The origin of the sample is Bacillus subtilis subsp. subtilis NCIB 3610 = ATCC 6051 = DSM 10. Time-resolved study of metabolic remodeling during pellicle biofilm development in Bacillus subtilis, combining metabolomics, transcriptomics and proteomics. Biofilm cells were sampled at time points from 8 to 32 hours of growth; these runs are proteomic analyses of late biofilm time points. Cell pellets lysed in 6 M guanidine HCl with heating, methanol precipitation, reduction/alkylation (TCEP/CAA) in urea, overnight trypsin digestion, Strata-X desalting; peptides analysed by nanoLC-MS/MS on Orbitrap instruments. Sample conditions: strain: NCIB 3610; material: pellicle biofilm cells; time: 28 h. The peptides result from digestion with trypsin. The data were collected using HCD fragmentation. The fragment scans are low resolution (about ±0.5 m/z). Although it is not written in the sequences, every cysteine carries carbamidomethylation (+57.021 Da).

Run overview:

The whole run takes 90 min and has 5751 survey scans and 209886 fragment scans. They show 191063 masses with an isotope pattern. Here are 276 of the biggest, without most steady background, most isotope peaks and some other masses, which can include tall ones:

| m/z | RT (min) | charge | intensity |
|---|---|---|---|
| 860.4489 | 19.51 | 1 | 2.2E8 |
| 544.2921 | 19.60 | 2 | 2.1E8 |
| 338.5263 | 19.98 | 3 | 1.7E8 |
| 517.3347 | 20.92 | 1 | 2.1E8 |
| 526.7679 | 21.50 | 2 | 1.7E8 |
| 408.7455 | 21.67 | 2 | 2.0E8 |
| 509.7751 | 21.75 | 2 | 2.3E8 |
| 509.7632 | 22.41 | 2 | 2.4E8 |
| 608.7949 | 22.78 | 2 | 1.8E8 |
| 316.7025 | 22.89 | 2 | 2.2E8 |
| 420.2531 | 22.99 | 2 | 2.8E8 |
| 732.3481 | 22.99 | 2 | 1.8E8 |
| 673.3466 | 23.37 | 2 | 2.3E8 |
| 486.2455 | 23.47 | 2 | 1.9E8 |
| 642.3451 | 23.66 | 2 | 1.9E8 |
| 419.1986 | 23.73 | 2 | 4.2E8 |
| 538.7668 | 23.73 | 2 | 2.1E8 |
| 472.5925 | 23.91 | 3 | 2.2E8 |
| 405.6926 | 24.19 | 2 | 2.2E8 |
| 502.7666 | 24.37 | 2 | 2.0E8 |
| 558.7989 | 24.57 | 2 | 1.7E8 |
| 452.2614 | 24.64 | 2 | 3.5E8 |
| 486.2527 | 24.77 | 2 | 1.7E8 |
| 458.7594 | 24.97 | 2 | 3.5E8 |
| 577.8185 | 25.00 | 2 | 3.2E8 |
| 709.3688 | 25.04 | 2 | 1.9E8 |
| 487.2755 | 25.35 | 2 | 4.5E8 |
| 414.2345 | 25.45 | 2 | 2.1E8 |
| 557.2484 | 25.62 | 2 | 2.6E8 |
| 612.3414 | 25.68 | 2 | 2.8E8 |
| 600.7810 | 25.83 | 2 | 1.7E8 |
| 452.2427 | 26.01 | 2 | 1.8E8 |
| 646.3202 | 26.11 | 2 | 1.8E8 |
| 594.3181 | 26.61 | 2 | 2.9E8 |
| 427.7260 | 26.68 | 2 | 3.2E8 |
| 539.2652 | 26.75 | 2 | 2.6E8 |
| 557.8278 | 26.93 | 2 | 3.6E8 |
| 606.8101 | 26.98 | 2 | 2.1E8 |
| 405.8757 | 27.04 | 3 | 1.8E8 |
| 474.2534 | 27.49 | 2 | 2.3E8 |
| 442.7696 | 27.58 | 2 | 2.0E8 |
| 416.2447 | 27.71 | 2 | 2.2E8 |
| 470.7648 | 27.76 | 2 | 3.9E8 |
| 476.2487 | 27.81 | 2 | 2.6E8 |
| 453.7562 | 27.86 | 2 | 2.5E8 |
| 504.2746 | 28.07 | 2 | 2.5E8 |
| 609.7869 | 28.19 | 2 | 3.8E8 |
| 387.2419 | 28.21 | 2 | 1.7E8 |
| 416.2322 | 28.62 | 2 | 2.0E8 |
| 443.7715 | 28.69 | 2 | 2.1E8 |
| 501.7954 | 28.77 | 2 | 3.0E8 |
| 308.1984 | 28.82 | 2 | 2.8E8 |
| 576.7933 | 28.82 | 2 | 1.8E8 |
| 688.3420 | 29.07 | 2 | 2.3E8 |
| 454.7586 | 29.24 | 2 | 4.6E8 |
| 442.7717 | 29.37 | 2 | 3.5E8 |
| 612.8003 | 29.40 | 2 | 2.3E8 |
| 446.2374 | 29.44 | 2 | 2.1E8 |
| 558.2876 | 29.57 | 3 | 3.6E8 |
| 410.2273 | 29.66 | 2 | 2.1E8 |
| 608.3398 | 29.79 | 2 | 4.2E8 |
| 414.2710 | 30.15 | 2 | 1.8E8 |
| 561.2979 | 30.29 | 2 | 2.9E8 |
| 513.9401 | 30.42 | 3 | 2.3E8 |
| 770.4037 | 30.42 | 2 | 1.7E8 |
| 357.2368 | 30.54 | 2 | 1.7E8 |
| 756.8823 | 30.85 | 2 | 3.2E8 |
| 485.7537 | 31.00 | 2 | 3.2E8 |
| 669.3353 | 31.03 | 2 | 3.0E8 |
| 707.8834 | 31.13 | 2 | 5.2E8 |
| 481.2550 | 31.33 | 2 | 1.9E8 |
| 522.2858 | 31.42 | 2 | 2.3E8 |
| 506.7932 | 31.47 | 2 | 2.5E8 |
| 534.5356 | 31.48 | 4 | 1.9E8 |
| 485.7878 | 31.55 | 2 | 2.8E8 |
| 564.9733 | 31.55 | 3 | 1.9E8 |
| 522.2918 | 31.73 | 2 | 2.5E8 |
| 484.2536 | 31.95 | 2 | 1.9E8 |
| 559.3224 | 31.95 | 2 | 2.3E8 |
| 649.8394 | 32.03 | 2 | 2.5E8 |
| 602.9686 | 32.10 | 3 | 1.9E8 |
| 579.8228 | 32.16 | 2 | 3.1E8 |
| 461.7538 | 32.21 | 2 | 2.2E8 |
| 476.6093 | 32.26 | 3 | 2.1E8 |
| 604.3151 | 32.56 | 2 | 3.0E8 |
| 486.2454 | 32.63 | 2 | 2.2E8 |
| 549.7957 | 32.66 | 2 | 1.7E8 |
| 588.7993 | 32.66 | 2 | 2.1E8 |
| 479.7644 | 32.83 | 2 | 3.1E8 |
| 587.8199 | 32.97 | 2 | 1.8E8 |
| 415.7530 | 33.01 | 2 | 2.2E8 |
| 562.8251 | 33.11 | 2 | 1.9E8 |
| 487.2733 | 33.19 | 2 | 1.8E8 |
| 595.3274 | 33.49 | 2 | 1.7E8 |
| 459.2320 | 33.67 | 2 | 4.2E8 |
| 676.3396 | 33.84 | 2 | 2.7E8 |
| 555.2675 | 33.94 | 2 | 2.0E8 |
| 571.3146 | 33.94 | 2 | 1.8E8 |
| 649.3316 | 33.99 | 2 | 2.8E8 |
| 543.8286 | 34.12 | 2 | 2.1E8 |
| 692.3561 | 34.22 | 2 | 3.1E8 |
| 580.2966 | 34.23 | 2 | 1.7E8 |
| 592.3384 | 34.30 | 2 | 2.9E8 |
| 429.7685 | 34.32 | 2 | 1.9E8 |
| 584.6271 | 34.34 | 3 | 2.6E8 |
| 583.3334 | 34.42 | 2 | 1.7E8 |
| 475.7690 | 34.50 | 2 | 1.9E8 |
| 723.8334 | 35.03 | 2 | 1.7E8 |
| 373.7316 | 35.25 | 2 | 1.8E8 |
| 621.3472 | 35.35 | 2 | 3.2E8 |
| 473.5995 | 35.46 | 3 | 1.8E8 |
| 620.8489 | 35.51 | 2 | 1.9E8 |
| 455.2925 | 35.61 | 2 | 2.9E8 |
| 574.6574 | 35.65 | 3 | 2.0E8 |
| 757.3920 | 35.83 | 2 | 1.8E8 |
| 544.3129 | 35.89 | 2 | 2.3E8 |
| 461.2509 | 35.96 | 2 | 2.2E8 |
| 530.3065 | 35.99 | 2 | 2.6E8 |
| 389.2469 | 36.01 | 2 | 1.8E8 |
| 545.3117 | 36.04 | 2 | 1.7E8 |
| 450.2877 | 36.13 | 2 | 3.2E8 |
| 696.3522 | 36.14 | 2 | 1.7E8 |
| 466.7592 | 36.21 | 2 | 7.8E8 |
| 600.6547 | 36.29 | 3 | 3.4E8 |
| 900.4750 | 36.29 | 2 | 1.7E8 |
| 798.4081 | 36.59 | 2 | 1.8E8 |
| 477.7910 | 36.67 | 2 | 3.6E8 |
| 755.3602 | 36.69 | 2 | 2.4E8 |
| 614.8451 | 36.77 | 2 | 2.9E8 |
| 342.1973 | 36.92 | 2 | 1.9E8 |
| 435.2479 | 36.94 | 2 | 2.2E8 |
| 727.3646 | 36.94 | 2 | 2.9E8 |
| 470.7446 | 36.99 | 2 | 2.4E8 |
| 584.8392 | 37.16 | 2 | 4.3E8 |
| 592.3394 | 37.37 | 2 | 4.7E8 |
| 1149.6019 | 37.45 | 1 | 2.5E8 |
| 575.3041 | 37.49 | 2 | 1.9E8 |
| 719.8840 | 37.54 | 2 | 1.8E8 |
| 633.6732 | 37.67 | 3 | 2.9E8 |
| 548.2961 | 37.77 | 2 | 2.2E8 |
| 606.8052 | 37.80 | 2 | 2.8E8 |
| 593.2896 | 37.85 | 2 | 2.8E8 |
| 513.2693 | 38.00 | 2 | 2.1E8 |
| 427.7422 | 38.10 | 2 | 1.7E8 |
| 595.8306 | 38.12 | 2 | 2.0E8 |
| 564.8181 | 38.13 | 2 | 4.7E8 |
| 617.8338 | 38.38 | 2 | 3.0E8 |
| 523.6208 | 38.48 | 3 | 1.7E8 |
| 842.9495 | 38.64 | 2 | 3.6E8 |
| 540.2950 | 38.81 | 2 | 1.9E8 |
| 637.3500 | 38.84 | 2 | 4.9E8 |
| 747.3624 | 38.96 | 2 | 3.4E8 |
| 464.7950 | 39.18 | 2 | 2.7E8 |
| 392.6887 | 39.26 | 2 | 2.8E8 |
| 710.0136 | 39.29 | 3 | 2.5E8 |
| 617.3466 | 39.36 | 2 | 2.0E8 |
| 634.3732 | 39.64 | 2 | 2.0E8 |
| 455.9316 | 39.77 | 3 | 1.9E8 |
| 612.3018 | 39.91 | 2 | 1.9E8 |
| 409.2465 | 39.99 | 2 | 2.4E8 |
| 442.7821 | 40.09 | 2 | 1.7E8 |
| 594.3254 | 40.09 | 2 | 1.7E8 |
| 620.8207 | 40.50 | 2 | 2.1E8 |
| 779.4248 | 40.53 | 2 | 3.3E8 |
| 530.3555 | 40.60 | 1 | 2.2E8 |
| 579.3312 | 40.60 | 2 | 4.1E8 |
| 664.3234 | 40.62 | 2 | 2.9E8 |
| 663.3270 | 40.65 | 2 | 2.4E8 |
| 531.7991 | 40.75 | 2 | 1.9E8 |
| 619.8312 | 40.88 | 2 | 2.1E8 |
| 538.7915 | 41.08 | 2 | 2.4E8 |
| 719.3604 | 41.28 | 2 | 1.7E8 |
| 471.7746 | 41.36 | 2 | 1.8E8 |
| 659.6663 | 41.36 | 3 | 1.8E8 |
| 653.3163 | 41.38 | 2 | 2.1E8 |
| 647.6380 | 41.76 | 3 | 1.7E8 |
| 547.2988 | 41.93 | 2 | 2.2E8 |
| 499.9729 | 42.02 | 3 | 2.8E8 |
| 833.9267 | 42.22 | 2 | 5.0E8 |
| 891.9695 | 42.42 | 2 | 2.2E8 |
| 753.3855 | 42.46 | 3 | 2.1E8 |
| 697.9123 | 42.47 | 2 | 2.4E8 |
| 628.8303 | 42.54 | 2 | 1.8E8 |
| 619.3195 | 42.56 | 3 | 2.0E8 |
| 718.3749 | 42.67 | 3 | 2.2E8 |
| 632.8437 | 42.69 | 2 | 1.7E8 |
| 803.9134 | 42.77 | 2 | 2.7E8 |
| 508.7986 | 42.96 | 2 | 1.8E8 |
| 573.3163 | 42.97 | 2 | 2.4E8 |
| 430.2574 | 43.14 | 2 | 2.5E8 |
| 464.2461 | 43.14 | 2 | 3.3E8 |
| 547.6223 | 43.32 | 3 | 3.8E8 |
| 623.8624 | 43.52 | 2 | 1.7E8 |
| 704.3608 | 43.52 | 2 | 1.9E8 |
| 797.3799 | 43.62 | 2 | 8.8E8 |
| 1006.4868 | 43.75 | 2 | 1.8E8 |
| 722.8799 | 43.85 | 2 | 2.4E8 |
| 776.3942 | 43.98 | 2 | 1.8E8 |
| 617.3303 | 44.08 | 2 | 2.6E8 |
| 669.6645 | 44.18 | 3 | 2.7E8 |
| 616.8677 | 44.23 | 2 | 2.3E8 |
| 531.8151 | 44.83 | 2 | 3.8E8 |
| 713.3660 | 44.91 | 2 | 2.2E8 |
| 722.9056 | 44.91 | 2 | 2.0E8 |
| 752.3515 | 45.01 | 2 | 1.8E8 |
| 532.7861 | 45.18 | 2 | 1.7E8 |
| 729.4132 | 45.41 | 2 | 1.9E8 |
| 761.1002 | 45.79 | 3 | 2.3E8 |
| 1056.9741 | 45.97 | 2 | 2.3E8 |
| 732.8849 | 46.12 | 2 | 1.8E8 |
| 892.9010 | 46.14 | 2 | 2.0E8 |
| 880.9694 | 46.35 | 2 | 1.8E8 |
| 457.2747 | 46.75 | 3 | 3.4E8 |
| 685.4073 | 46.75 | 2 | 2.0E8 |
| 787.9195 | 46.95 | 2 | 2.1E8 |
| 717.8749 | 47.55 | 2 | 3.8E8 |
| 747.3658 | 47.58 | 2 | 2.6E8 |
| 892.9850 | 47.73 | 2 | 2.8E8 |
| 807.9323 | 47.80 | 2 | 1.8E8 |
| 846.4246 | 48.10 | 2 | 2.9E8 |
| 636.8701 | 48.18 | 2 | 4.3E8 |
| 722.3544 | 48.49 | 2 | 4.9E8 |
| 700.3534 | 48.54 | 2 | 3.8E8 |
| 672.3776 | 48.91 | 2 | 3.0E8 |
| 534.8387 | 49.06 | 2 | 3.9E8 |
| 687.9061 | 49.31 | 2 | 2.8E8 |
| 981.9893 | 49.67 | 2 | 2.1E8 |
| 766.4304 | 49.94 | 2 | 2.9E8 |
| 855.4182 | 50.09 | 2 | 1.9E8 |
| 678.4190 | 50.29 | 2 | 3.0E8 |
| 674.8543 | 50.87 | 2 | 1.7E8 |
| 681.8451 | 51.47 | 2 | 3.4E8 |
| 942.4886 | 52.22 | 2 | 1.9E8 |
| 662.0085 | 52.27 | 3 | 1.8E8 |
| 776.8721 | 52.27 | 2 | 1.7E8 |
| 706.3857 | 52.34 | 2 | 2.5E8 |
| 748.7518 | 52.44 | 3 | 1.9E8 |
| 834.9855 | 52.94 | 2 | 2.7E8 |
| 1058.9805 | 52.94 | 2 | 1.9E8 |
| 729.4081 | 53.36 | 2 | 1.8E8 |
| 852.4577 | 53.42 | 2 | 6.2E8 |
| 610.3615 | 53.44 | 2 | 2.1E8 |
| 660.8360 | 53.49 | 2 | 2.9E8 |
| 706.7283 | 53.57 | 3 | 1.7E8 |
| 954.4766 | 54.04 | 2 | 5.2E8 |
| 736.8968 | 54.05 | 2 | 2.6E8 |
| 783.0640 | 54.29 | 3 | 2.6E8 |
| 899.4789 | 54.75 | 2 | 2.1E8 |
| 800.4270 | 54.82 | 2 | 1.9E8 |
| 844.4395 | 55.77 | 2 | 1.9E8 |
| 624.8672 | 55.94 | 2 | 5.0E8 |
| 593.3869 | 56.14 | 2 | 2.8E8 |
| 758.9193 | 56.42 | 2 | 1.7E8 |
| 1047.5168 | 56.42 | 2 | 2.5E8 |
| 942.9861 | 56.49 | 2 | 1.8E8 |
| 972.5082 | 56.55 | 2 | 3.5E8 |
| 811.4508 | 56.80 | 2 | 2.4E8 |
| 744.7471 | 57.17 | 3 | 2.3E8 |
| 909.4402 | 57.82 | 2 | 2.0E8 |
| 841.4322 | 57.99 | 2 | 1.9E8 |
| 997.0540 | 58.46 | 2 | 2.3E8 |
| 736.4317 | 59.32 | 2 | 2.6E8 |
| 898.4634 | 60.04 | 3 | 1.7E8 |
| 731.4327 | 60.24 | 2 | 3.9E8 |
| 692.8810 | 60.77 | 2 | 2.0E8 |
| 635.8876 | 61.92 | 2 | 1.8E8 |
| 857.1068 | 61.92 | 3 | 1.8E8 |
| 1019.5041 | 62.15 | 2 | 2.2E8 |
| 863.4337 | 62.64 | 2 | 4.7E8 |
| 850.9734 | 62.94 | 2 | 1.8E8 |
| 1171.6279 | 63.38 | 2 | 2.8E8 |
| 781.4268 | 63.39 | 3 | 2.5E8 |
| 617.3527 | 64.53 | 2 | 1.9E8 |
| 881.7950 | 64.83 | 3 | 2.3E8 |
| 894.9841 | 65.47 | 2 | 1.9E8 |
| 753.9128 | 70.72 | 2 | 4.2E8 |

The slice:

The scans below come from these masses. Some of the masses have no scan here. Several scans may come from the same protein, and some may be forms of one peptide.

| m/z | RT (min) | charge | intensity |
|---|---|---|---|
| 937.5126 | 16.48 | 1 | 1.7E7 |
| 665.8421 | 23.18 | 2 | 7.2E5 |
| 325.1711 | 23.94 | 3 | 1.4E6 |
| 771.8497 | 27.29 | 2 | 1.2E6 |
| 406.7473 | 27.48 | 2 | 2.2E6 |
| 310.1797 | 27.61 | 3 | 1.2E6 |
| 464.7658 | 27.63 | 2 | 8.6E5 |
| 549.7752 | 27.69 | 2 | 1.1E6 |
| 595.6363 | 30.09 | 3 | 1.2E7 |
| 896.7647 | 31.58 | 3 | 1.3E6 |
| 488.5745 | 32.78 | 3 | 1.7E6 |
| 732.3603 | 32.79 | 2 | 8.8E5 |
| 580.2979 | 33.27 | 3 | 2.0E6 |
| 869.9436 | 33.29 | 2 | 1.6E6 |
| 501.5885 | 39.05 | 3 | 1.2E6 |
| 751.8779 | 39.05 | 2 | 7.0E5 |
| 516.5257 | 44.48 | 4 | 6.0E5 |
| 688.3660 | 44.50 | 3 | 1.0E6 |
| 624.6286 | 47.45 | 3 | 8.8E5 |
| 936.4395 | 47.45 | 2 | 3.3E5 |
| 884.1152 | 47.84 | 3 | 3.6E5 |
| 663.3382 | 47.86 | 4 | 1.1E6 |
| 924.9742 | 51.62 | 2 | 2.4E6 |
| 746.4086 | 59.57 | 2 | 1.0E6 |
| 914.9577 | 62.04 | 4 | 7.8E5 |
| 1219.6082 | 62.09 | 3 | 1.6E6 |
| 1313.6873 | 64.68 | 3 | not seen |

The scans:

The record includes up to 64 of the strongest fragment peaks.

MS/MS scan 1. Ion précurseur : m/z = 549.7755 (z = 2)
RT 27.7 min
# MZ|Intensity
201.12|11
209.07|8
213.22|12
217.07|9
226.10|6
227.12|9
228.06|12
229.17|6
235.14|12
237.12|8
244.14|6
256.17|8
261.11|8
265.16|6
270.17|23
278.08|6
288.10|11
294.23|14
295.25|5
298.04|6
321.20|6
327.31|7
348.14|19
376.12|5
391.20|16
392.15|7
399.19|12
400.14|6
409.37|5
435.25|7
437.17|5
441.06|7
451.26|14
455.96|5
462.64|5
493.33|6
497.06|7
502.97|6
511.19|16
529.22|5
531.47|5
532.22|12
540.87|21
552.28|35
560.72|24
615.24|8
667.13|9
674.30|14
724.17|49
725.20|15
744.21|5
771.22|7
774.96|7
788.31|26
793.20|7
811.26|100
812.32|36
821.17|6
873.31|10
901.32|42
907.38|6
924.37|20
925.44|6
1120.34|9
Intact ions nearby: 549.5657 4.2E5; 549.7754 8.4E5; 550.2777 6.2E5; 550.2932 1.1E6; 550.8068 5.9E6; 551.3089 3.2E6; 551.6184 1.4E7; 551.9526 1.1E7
First choice: SSLSGDTLYR
Chance of being right: 0.99
Not ruled out: none close
Peaks accounted for:
b3-18: 270.17
b3: 288.10
y2-17: 321.20
y3: 451.26
b6-18: 529.22
precursor-18^2: 540.87
y4: 552.28
y5: 667.13
y6: 724.17
y6 M+1: 725.20
y7-18: 793.20
y7: 811.26
y7 M+1: 812.32
y8 or b9: 924.37

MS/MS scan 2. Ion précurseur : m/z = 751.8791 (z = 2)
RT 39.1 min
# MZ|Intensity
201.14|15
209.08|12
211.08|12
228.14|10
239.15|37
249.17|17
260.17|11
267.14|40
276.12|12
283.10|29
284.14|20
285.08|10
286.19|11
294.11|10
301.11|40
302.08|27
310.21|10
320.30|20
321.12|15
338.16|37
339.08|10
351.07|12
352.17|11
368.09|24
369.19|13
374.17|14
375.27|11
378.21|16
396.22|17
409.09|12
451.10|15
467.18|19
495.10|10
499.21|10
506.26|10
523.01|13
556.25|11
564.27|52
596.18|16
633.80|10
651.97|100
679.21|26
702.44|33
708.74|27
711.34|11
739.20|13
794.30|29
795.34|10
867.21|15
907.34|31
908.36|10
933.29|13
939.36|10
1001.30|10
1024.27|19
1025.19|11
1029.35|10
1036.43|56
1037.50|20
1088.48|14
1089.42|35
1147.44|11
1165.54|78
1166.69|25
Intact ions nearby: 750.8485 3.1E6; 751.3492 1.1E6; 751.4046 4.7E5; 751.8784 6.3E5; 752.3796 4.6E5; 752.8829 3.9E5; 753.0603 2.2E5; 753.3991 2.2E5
First choice: VTHEELDDLLYR
Chance of being right: 0.99
Not ruled out: none close
Peaks accounted for:
b2: 201.14
a3: 310.21
y2 or b3: 338.16
y3: 451.10
b4: 467.18
y4: 564.27
b5: 596.18
y10^2: 651.97
y5: 679.21
y11^2: 702.44
y6: 794.30
y6 M+1: 795.34
y7: 907.34
y7 M+1: 908.36
b8: 939.36
y8: 1036.43
y8 M+1: 1037.50
b10-18 or y9-18: 1147.44
y9: 1165.54
y9 M+1: 1166.69

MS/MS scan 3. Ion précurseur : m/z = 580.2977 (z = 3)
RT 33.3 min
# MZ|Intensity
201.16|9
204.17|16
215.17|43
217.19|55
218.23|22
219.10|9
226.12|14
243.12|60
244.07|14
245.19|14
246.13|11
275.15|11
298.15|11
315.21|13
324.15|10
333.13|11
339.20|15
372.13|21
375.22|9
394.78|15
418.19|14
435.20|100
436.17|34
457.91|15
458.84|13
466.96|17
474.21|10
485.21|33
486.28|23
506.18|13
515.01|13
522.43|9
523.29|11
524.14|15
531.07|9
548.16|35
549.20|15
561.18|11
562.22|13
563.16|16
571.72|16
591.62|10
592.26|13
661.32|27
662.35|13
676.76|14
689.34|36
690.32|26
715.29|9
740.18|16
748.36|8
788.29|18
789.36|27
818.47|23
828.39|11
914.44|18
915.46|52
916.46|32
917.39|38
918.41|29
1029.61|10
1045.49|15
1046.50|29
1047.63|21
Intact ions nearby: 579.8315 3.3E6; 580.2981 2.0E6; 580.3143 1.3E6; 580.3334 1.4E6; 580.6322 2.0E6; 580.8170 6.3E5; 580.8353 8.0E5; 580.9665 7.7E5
First choice: NQQWHQQQLIPYR
Chance of being right: 0.99
Not ruled out: none close
Peaks accounted for:
a2: 215.17
b2: 243.12
y3: 435.20
y3 M+1: 436.17
y8^2: 523.29
y4: 548.16
y4 M+1: 549.20
y9^2: 592.26
y5: 661.32
y5 M+1: 662.35
y6: 789.36
y7: 917.39
y8: 1045.49

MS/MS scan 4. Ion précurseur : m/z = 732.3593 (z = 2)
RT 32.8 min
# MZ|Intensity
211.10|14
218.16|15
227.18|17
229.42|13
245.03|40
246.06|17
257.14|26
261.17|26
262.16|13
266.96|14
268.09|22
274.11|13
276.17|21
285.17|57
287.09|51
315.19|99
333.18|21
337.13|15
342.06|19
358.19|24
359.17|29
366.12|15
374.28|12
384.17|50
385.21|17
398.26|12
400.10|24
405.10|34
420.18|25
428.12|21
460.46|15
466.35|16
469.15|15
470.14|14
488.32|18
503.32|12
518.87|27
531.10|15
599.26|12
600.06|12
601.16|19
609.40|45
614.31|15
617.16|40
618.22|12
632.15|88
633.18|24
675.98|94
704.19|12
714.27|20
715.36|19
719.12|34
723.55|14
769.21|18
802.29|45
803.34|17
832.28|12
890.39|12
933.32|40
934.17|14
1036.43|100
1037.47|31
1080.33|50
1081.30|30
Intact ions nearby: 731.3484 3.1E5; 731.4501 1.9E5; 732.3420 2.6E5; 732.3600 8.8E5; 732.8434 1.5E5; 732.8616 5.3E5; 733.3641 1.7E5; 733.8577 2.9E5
First choice: IPGCPGLHPDSWK
Chance of being right: 0.99
Not ruled out: none close
Peaks accounted for:
b2: 211.10
b3: 268.09
y2-18: 315.19
y2: 333.18
a4: 400.10
y3: 420.18
b4: 428.12
y9^2: 518.87
y5-18: 614.31
y5: 632.15
y5 M+1: 633.18
y12^2: 675.98
precursor-18^2: 723.55
y6: 769.21
b8: 832.28
y9: 1036.43
y9 M+1: 1037.47

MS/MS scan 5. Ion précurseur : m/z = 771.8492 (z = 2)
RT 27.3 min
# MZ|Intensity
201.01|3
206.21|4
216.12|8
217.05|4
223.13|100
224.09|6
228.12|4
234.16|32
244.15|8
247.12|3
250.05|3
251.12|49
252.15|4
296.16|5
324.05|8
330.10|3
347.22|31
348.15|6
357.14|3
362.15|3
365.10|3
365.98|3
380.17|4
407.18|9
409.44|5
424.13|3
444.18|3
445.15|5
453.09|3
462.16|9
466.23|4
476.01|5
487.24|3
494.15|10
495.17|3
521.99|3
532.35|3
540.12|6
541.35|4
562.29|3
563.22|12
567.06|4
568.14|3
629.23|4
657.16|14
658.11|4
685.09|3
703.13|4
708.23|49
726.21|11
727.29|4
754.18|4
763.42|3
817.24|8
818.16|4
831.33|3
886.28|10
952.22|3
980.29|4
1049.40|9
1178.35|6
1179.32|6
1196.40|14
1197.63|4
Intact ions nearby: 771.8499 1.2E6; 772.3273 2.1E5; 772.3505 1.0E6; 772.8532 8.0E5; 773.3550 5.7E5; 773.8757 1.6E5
First choice: HINEYCYTDLSK
Chance of being right: 0.99
Not ruled out: none close
Peaks accounted for:
y2-18: 216.12
a2: 223.13
y2: 234.16
b2: 251.12
y3-17: 330.10
y3: 347.22
b3: 365.10
y4-18: 444.18
y4-17: 445.15
y4: 462.16
a4: 466.23
b4: 494.15
b4 M+1: 495.17
y5: 563.22
a5: 629.23
b5: 657.16
b5 M+1: 658.11
y6-18: 708.23
y6: 726.21
y6 M+1: 727.29
b6: 817.24
b6 M+1: 818.16
y7: 886.28
b7: 980.29
y8: 1049.40
b9-17: 1179.32
b9: 1196.40

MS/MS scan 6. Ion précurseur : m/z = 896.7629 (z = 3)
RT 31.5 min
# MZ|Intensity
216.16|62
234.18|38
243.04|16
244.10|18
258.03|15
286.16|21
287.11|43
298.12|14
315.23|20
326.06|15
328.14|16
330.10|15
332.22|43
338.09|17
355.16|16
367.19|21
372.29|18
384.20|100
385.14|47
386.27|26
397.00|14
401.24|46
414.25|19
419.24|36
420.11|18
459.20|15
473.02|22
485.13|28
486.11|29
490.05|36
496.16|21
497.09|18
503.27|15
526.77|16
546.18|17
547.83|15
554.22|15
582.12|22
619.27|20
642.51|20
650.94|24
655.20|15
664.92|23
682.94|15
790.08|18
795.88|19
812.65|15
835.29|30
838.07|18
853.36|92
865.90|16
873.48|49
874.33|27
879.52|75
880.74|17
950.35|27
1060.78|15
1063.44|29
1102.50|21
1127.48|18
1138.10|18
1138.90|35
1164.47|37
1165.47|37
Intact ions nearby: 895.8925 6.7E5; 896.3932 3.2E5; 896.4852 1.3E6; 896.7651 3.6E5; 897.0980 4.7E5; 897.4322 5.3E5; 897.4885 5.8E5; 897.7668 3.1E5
First choice: VVSQASNQEPAYIHTIDSEEAGQSK
Chance of being right: 0.99
Not ruled out: none close
Peaks accounted for:
y2: 234.18
a3: 258.03
b3: 286.16
b4: 414.25
y4: 419.24
b5: 485.13
y5: 490.05
y14^3: 526.77
b6-18: 554.22
y6: 619.27
y8: 835.29
y16^2: 873.48
y9: 950.35
y10: 1063.44
y20^2: 1102.50
y21^2: 1138.10
y11: 1164.47

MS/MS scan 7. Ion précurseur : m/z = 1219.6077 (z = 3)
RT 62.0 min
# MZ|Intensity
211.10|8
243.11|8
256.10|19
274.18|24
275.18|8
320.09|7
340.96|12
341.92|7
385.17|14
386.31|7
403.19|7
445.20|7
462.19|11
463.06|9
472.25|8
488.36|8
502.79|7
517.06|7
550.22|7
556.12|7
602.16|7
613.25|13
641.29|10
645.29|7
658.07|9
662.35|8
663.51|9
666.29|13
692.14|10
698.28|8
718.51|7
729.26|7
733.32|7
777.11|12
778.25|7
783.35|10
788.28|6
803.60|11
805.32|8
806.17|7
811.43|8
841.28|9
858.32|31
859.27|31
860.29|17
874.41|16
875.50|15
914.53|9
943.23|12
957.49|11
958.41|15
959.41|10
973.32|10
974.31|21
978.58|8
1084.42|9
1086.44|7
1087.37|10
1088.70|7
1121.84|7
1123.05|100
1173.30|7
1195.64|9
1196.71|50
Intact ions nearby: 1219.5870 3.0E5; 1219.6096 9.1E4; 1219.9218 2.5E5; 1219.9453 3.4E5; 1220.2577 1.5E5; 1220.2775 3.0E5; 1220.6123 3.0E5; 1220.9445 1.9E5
First choice: AALESEGFESVFFPAEAAHDLSHQIVAASSNGLVR
Chance of being right: 0.90
Not ruled out: none close
Peaks accounted for:
b3: 256.10
y2: 274.18
b4: 385.17
b5: 472.25
y6: 645.29
b8: 805.32
y9: 874.41
y19^2 or y10: 973.32
y11: 1086.44
y23^2: 1195.64
y12-18: 1196.71

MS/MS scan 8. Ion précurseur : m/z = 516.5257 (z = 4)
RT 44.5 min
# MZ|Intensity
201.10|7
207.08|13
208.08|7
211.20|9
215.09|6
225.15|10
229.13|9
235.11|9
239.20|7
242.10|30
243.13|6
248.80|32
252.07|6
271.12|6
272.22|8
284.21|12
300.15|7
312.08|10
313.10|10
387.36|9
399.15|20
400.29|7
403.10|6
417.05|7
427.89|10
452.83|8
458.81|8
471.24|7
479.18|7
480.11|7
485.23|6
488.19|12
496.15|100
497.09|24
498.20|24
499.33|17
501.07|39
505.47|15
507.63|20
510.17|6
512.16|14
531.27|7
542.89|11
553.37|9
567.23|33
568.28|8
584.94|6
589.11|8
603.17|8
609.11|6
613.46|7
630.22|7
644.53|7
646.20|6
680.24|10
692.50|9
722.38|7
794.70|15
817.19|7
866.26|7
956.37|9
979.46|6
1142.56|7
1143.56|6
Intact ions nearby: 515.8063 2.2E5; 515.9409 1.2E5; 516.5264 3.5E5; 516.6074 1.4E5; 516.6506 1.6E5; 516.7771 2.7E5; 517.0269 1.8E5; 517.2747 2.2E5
First choice: LQAYGSIDHVLWIAPSHR
Chance of being right: 0.99
Not ruled out: none close
Peaks accounted for:
b2: 242.10
y4^2: 248.80
y5^2: 284.21
y2: 312.08
b3: 313.10
y3: 399.15
y3 M+1: 400.29
y4-17: 479.18
y4: 496.15
y4 M+1: 497.09
precursor-18^4: 512.16
b10^2: 542.89
y5: 567.23
y5 M+1: 568.28
b6-17: 603.17
y6: 680.24
b12^2: 692.50
y12^2: 722.38
y14^2: 794.70
y7: 866.26
y8: 979.46

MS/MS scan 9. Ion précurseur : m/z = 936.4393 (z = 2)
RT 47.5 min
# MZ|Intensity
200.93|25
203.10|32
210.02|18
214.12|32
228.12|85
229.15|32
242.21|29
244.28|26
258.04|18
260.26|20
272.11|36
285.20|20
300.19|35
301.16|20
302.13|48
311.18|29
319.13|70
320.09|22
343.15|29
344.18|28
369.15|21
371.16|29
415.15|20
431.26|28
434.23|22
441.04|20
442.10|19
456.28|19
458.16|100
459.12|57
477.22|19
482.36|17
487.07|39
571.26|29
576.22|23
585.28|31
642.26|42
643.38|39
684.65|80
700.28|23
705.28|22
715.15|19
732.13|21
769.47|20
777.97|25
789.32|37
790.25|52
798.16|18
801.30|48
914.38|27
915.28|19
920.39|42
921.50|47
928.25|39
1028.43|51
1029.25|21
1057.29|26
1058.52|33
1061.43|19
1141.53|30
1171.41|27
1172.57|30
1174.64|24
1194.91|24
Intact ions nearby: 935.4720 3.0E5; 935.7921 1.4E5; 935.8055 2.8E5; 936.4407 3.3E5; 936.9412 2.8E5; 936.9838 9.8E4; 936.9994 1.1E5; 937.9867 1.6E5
First choice: GCTWPVNHMFALPADR
Chance of being right: 0.99
Not ruled out: none close
Peaks accounted for:
b3: 319.13
y3-18: 343.15
y4: 458.16
b4-18: 487.07
y5: 571.26
y6: 642.26
y7: 789.32
b7-17: 798.16
y8: 920.39
y10: 1171.41

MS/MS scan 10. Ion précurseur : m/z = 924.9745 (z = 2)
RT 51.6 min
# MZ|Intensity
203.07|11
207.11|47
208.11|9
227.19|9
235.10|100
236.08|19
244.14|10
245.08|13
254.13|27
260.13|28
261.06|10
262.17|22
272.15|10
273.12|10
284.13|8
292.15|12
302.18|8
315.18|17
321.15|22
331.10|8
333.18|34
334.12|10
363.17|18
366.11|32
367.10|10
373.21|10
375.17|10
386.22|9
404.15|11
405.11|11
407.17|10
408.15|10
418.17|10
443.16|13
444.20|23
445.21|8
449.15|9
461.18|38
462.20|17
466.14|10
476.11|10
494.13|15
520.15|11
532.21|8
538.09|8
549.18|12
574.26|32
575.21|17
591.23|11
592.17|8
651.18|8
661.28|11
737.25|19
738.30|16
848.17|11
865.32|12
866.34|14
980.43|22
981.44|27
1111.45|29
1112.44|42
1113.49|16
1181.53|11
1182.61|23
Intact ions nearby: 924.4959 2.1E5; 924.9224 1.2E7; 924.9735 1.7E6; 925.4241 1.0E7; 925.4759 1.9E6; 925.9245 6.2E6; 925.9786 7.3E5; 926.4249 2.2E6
First choice: LSALGPEPFYIAADAADK
Chance of being right: 0.90
Not ruled out: none close
Peaks accounted for:
a3 or y2-18: 244.14
y2-17: 245.08
b3-18: 254.13
y2: 262.17
b3: 272.15
y3-18: 315.18
y3: 333.18
y4-18: 386.22
y4: 404.15
b7-17: 651.18
y7: 661.28
y11: 1181.53

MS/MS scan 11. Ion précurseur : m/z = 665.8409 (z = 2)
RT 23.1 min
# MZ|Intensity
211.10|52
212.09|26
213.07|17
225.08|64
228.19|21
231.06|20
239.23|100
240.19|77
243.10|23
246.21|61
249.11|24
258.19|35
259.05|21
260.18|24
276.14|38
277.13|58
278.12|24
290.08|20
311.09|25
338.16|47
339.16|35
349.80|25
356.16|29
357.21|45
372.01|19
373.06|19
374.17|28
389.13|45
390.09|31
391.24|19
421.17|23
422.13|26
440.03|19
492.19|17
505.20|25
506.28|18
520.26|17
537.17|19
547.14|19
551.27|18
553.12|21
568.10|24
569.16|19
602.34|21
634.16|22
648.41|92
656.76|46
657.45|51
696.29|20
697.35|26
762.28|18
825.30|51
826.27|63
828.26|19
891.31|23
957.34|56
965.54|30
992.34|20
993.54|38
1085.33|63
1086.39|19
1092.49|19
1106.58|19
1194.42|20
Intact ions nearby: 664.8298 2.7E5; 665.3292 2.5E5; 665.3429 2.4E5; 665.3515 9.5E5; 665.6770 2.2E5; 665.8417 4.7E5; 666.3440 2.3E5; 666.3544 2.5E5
First choice: HSLQQAYEQVK
Chance of being right: 0.99
Not ruled out: none close
Peaks accounted for:
b2: 225.08
y2-18: 228.19
y2: 246.21
b3: 338.16
y3-18: 356.16
y3: 374.17
precursor-18^2: 656.76
b7: 828.26
b8: 957.34
y8: 993.54
b9: 1085.33
b9 M+1: 1086.39
y9: 1106.58

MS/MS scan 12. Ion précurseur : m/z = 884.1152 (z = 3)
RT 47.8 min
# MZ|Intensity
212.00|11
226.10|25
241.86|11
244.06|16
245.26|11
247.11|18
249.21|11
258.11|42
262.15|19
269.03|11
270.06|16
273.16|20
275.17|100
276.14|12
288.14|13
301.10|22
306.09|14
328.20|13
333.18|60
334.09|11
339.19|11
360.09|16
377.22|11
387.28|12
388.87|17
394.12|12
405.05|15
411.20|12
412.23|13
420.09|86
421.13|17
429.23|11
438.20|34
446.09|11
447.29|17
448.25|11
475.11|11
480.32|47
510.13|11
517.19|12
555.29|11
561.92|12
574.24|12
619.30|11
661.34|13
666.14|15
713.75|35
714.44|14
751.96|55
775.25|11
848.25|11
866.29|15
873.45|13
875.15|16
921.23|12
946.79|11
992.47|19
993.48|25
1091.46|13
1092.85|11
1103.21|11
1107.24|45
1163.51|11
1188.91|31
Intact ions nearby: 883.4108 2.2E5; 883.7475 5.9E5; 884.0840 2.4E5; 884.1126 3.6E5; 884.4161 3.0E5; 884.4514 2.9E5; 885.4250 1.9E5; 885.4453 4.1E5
First choice: HHYPQISFVDIRPADDIEAIADK
Chance of being right: 0.90
Not ruled out: none close
Peaks accounted for:
y2-18: 244.06
a2: 247.11
y2: 262.15
b2: 275.17
y3: 333.18
b6^2: 388.87
b3-18: 420.09
b3-18 M+1: 421.13
y4-17: 429.23
b3: 438.20
y4: 446.09
y5 or b4-18: 517.19
b9^2: 555.29
y13^2: 713.75
b16^2: 946.79
b8-18: 992.47
b8-17: 993.48
b9-18: 1091.46
b19^2: 1103.21
y20^2: 1107.24
y21^2: 1188.91

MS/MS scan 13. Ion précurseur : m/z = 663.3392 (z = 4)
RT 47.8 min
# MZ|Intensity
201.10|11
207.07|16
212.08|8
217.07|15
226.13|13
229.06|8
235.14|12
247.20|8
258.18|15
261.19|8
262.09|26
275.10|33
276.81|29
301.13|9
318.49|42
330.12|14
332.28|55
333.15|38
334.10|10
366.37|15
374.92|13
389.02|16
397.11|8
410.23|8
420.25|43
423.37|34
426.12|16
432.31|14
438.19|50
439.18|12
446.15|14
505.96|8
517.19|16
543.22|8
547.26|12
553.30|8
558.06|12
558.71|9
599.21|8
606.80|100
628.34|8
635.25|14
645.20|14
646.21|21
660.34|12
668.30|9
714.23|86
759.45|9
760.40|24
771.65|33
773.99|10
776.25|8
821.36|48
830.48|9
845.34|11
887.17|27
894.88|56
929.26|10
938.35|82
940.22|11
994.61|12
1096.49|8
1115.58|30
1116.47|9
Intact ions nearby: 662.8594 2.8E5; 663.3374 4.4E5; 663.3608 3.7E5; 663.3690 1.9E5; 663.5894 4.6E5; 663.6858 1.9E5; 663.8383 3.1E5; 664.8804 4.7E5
Same neutral mass as scan 12, in a different charge state and at about the same time. Shared peaks include scan 12's b2, b3, y2, y3, y4 and y13^2.
First choice: HHYPQISFVDIRPADDIEAIADK
Chance of being right: 0.99
Not ruled out: none close
Peaks accounted for:
a2: 247.20
y2: 262.09
b2: 275.10
b5^2: 332.28
y3: 333.15
a3: 410.23
b7^2: 432.31
b3: 438.19
b3 M+1: 439.18
y4: 446.15
b8^2: 505.96
y5 or b4-18: 517.19
y6-18: 628.34
a5: 635.25
b5-18: 645.20
y6 or b5-17: 646.21
b11-18^2: 660.34
y13^2: 714.23
y7: 759.45
y14^2: 771.65
b6: 776.25
y15^2: 821.36
b7-18: 845.34
y16^2: 894.88
y17^2: 938.35

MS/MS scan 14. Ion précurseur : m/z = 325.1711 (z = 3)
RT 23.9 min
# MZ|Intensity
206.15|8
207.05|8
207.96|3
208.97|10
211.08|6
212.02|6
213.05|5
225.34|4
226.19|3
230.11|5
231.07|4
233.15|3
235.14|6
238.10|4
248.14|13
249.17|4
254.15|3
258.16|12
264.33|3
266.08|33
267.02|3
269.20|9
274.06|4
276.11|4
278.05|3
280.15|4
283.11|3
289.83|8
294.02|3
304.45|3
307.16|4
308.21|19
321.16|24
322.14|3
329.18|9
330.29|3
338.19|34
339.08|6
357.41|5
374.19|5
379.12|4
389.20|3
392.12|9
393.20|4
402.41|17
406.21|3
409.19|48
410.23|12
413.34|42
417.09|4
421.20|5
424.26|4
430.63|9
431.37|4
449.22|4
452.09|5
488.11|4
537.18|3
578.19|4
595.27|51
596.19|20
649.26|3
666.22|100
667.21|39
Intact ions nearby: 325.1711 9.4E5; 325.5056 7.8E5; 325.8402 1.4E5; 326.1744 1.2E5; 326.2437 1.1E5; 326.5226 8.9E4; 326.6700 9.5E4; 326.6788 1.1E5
First choice: LGHAWAYR
Chance of being right: 0.99
Not ruled out: none close
Peaks accounted for:
a3: 280.15
b3: 308.21
y2-17: 321.16
y2: 338.19
b4: 379.12
y3-17: 392.12
y6^2: 402.41
y3: 409.19
y3 M+1: 410.23
y7^2: 430.63
y4: 595.27
y4 M+1: 596.19
y5: 666.22
y5 M+1: 667.21

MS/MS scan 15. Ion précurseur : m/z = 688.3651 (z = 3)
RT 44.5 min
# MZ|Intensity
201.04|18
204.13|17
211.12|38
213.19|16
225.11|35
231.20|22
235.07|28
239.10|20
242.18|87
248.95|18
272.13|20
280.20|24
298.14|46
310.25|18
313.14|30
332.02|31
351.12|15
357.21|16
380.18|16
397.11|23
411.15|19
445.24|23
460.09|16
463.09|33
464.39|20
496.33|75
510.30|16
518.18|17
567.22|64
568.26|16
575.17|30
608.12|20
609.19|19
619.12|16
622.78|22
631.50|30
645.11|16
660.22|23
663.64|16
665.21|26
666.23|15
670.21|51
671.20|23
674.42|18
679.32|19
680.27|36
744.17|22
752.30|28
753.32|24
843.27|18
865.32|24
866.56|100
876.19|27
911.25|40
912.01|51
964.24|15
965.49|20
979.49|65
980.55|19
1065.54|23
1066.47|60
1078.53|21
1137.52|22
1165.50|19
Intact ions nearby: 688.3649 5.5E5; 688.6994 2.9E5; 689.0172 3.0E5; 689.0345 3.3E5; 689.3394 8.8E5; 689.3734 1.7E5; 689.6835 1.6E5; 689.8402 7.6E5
The same neutral mass as scan 8, in a different charge state and at about the same time. Shared peaks include that scan's b2, b3, y4, y5, y6, y7 and y8.
First choice: LQAYGSIDHVLWIAPSHR
Chance of being right: 0.99
Not ruled out: none close
Peaks accounted for:
b2-17: 225.11
b2: 242.18
b3: 313.14
y4: 496.33
y5: 567.22
y5 M+1: 568.26
y16^3 or y10^2: 608.12
y6: 680.27
y7: 866.56
y15^2: 876.19
y16^2: 911.25
y8: 979.49
y8 M+1: 980.55
y9: 1078.53

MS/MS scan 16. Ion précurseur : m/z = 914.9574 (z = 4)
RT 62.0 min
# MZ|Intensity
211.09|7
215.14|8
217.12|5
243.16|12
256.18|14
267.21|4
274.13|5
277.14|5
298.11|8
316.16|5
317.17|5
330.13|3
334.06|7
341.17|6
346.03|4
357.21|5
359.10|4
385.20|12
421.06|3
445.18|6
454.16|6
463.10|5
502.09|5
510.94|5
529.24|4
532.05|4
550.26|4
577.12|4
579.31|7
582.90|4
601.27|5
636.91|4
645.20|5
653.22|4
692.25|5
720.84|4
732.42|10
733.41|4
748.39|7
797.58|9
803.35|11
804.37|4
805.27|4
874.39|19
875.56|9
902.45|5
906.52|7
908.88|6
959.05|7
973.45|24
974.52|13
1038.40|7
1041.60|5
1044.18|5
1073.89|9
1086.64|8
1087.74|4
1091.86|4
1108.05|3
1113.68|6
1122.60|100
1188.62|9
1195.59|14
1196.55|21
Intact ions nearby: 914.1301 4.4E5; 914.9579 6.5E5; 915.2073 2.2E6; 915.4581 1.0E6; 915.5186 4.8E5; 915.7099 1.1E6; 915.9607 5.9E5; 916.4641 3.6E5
Same neutral mass as scan 7, in a different charge state and at about the same time. Recurring here: that scan's b3, b4, b8, y2, y9, y11 and y23^2.
First choice: AALESEGFESVFFPAEAAHDLSHQIVAASSNGLVR
Chance of being right: 0.99
Not ruled out: none close
Peaks accounted for:
b3: 256.18
y2: 274.13
a4: 357.21
b4: 385.20
b6: 601.27
y7: 732.42
y7 M+1: 733.41
y23^3: 797.58
y8: 803.35
y8 M+1: 804.37
b8: 805.27
y9: 874.39
y9 M+1: 875.56
y10 or y19^2: 973.45
y21^2: 1073.89
y11: 1086.64
y11 M+1: 1087.74
y23^2: 1195.59

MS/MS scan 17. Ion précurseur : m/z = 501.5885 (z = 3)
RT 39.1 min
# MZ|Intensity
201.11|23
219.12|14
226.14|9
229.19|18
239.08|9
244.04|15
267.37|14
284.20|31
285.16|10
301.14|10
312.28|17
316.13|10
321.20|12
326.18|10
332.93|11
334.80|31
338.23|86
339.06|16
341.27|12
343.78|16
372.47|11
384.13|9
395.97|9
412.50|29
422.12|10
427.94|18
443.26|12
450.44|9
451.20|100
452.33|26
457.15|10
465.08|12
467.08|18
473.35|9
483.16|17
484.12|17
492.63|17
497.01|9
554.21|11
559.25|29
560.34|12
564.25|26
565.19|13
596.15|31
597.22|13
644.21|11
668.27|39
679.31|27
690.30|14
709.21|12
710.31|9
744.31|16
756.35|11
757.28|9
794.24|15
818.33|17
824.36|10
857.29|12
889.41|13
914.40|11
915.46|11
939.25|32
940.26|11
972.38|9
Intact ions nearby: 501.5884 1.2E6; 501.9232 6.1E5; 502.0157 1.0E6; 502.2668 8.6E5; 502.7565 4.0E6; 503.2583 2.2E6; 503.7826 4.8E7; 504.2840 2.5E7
The same neutral mass as scan 2, in a different charge state and at about the same time. Recurring here: that scan's b2, b4, b5, b8, y3, y4, y5 and y6.
First choice: VTHEELDDLLYR
Chance of being right: 0.99
Not ruled out: none close
Peaks accounted for:
b2: 201.11
y2 or b3: 338.23
y3: 451.20
y3 M+1: 452.33
b4: 467.08
y4: 564.25
b5: 596.15
b5 M+1: 597.22
y5: 679.31
b6: 709.21
y6: 794.24
b7: 824.36
b8: 939.25
b8 M+1: 940.26

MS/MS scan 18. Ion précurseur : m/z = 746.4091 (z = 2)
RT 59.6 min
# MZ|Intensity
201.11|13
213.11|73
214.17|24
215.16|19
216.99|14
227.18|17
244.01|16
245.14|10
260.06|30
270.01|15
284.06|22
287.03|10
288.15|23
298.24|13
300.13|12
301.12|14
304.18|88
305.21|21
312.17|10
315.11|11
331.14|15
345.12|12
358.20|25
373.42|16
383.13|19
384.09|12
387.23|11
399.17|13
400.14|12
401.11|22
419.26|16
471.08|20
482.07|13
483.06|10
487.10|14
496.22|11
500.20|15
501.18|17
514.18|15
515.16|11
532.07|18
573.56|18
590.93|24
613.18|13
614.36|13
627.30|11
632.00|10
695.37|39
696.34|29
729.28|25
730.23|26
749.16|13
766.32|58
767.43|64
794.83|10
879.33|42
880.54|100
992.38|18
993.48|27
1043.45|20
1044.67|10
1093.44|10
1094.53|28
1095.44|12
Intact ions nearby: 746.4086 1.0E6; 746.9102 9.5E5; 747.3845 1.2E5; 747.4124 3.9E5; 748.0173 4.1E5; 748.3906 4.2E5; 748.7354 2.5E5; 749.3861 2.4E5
First choice: VLADTLLAYLDER
Chance of being right: 0.99
Not ruled out: none close
Peaks accounted for:
b2: 213.11
b3: 284.06
y2: 304.18
b4: 399.17
y3-18: 401.11
y3: 419.26
b5-18: 482.07
b5: 500.20
y4-18: 514.18
y4: 532.07
b6: 613.18
y5: 695.37
y6: 766.32
y7: 879.33
y8: 992.38
y9: 1093.44

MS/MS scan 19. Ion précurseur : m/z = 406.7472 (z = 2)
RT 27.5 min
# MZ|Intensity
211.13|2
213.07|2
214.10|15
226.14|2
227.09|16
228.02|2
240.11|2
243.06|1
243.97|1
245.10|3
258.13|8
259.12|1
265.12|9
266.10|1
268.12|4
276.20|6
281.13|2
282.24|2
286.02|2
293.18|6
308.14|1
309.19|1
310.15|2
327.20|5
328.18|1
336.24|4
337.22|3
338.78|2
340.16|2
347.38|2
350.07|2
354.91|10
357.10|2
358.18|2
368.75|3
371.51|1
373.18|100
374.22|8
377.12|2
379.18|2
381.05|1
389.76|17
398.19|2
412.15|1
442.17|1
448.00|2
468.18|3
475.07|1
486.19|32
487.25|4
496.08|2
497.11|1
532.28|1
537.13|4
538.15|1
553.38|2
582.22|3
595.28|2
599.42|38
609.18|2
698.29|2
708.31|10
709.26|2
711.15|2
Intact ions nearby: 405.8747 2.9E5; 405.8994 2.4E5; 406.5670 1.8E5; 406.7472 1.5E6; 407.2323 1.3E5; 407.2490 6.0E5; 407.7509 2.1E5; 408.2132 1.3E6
First choice: NVILPEK
Chance of being right: 0.99
Not ruled out: none close
Peaks accounted for:
b2: 214.10
y2-18: 258.13
y2: 276.20
b3: 327.20
y3: 373.18
y3 M+1: 374.22
y4-18: 468.18
y4: 486.19
y4 M+1: 487.25
y5: 599.42
y6: 698.29

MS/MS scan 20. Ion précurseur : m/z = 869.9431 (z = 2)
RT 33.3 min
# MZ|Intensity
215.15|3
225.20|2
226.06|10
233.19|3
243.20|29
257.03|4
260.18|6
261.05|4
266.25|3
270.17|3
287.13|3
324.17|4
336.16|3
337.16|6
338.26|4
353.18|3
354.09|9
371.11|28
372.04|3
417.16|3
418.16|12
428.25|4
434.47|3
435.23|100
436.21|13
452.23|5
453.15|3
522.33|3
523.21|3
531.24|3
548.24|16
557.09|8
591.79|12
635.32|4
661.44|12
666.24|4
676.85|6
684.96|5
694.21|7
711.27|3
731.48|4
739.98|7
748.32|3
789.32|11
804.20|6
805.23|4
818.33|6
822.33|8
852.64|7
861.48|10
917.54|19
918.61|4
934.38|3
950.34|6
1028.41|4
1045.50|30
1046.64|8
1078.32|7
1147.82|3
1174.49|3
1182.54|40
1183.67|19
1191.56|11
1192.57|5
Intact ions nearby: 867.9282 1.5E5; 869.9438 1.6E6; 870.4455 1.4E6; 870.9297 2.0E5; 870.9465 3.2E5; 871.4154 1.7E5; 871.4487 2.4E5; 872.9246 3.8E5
Same neutral mass as scan 3, at another charge and at about the same time. The peaks in common include that scan's b2, y3, y4, y5, y6, y7, y8 and y9^2.
First choice: NQQWHQQQLIPYR
Chance of being right: 0.99
Not ruled out: none close
Peaks accounted for:
a2: 215.15
b2-17: 226.06
b2: 243.20
b3-18: 353.18
b3-17: 354.09
b3: 371.11
b3 M+1: 372.04
y3-18: 417.16
y3-17: 418.16
y3: 435.23
y3 M+1: 436.21
y4-17: 531.24
y4: 548.24
b4: 557.09
y9^2: 591.79
y5: 661.44
a5: 666.24
y10^2: 684.96
b5: 694.21
y6: 789.32
b6-18: 804.20
b6: 822.33
y7: 917.54
y7 M+1: 918.61
b7: 950.34
y8-17: 1028.41
y8: 1045.50
y8 M+1: 1046.64
b8: 1078.32
b9-17: 1174.49
y9: 1182.54
y9 M+1: 1183.67
b9: 1191.56
b9 M+1: 1192.57

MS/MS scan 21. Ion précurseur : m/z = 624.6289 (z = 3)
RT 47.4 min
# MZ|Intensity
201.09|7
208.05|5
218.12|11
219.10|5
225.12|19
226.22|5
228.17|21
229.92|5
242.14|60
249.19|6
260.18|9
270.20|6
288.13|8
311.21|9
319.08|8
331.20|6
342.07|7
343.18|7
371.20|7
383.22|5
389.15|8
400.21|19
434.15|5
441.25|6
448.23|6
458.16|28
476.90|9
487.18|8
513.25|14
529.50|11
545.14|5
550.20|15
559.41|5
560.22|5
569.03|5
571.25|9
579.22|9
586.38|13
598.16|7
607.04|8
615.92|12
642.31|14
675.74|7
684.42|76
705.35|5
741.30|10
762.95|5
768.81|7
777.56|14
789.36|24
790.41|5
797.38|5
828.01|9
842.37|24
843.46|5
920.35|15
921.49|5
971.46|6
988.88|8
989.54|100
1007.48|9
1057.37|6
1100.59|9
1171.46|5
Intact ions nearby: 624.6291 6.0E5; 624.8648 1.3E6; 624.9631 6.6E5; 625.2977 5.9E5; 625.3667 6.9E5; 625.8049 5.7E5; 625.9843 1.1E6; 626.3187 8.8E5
The same neutral mass as scan 9, in a different charge state and at about the same time. Shared peaks include scan 9's b3, y4, y5, y6, y7, y8 and y10.
First choice: GCTWPVNHMFALPADR
Chance of being right: 0.99
Not ruled out: none close
Peaks accounted for:
b2: 218.12
b3: 319.08
y4-17: 441.25
y4: 458.16
b8^2: 476.90
b4-18: 487.18
y9^2: 529.50
y5: 571.25
y10^2: 586.38
b10^2: 615.92
y6: 642.31
y12^2: 684.42
y13^2: 777.56
y7: 789.36
y7 M+1: 790.41
b7-18: 797.38
y14^2: 828.01
y8: 920.35
y8 M+1: 921.49
y9: 1057.37
y10: 1171.46

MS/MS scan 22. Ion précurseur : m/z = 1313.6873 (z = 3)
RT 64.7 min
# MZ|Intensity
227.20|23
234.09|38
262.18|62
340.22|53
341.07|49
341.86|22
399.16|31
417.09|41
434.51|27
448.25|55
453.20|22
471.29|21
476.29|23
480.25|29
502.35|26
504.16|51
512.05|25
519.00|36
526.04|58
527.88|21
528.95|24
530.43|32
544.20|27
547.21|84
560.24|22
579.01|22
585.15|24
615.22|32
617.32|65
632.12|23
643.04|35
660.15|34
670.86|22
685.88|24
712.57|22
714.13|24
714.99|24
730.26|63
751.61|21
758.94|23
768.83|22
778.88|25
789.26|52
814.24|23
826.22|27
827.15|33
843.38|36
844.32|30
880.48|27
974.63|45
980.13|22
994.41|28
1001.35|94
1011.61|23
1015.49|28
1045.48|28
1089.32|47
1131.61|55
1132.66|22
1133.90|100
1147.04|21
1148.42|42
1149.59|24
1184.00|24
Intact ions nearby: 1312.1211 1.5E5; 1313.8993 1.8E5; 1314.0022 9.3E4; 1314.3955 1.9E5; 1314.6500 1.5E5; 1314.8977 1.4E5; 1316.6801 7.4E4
First choice: RHPHIHGIVHSAMVLFEQSLEKMKPEEFTAGLAAK
Chance of being right: 0.35
Not ruled out: another sequence or form (0.65)
Peaks accounted for:
y10^2: 519.00
y6: 530.43
y18^3: 660.15
b15^2: 843.38
b19^2: 1089.32
y21^2 or y32^3: 1184.00

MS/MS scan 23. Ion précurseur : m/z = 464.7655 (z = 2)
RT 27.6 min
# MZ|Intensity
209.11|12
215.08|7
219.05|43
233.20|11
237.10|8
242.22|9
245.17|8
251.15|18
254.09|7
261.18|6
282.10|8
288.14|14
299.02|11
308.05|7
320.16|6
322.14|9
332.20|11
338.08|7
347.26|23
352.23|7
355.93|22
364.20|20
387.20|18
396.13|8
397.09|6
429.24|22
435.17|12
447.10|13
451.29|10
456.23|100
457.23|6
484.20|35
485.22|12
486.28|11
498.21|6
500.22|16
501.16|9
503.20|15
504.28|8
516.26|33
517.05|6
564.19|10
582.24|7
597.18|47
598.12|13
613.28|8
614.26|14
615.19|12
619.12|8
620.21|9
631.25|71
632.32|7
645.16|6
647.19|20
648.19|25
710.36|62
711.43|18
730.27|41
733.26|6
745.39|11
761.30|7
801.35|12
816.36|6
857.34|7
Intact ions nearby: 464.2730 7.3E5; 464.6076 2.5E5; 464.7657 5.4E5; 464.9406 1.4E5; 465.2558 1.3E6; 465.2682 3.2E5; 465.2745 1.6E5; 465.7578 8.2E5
First choice: AFLLHAEK
Chance of being right: 0.95
Not ruled out: none close
Peaks accounted for:
b2: 219.05
b3: 332.20
y7^2: 429.24
y4: 484.20
y4 M+1: 485.22
b5-18: 564.19
b5: 582.24
y5: 597.18
y5 M+1: 598.12
y6: 710.36
y6 M+1: 711.43
y7: 857.34

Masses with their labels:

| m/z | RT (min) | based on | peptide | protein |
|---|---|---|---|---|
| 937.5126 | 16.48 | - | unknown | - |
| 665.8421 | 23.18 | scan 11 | HSLQQAYEQVK | pksM |
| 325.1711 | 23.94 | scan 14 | LGHAWAYR | pksM |
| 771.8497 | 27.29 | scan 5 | HINEYCYTDLSK | pksM |
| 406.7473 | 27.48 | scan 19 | NVILPEK | pksM |
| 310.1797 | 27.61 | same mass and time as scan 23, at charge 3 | AFLLHAEK | pksM |
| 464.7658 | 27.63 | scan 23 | AFLLHAEK | pksM |
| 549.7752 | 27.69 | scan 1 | SSLSGDTLYR | pksM |
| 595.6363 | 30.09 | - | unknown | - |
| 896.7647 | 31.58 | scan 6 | VVSQASNQEPAYIHTIDSEEAGQSK | pksM |
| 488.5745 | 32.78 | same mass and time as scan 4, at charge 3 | IPGCPGLHPDSWK | pksM |
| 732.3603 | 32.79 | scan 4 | IPGCPGLHPDSWK | pksM |
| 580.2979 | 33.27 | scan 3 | NQQWHQQQLIPYR | pksM |
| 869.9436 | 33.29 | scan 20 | NQQWHQQQLIPYR | pksM |
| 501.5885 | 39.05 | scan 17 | VTHEELDDLLYR | pksM |
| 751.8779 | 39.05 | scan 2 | VTHEELDDLLYR | pksM |
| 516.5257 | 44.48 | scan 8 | LQAYGSIDHVLWIAPSHR | pksM |
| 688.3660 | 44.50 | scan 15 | LQAYGSIDHVLWIAPSHR | pksM |
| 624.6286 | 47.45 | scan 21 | GCTWPVNHMFALPADR | pksM |
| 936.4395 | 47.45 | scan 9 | GCTWPVNHMFALPADR | pksM |
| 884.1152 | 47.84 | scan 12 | HHYPQISFVDIRPADDIEAIADK | pksM |
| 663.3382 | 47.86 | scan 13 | HHYPQISFVDIRPADDIEAIADK | pksM |
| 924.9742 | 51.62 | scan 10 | LSALGPEPFYIAADAADK | pksM |
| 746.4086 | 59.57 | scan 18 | VLADTLLAYLDER | pksM |
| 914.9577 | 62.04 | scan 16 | AALESEGFESVFFPAEAAHDLSHQIVAASSNGLVR | pksM |
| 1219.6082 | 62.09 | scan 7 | AALESEGFESVFFPAEAAHDLSHQIVAASSNGLVR | pksM |
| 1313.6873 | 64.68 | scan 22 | RHPHIHGIVHSAMVLFEQSLEKMKPEEFTAGLAAK (only a guess) | pksM, if the peptide is right |

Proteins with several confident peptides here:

- Scans 1, 2, 3, 4, 5, 6, 7, 8, 9, 10, 11, 12, 13, 14, 15, 16, 17, 18, 19, 20, 21 and 23: 16 peptides of Polyketide synthase PksM (pksM, P40872). These scans cover residues 1354-1394, 1475-1521, 1570-1598, 1791-1802, 1939-1951, 1986-2005, 2099-2146 and 2151-2182 of its 4262 residues. Scan 22 may belong here too.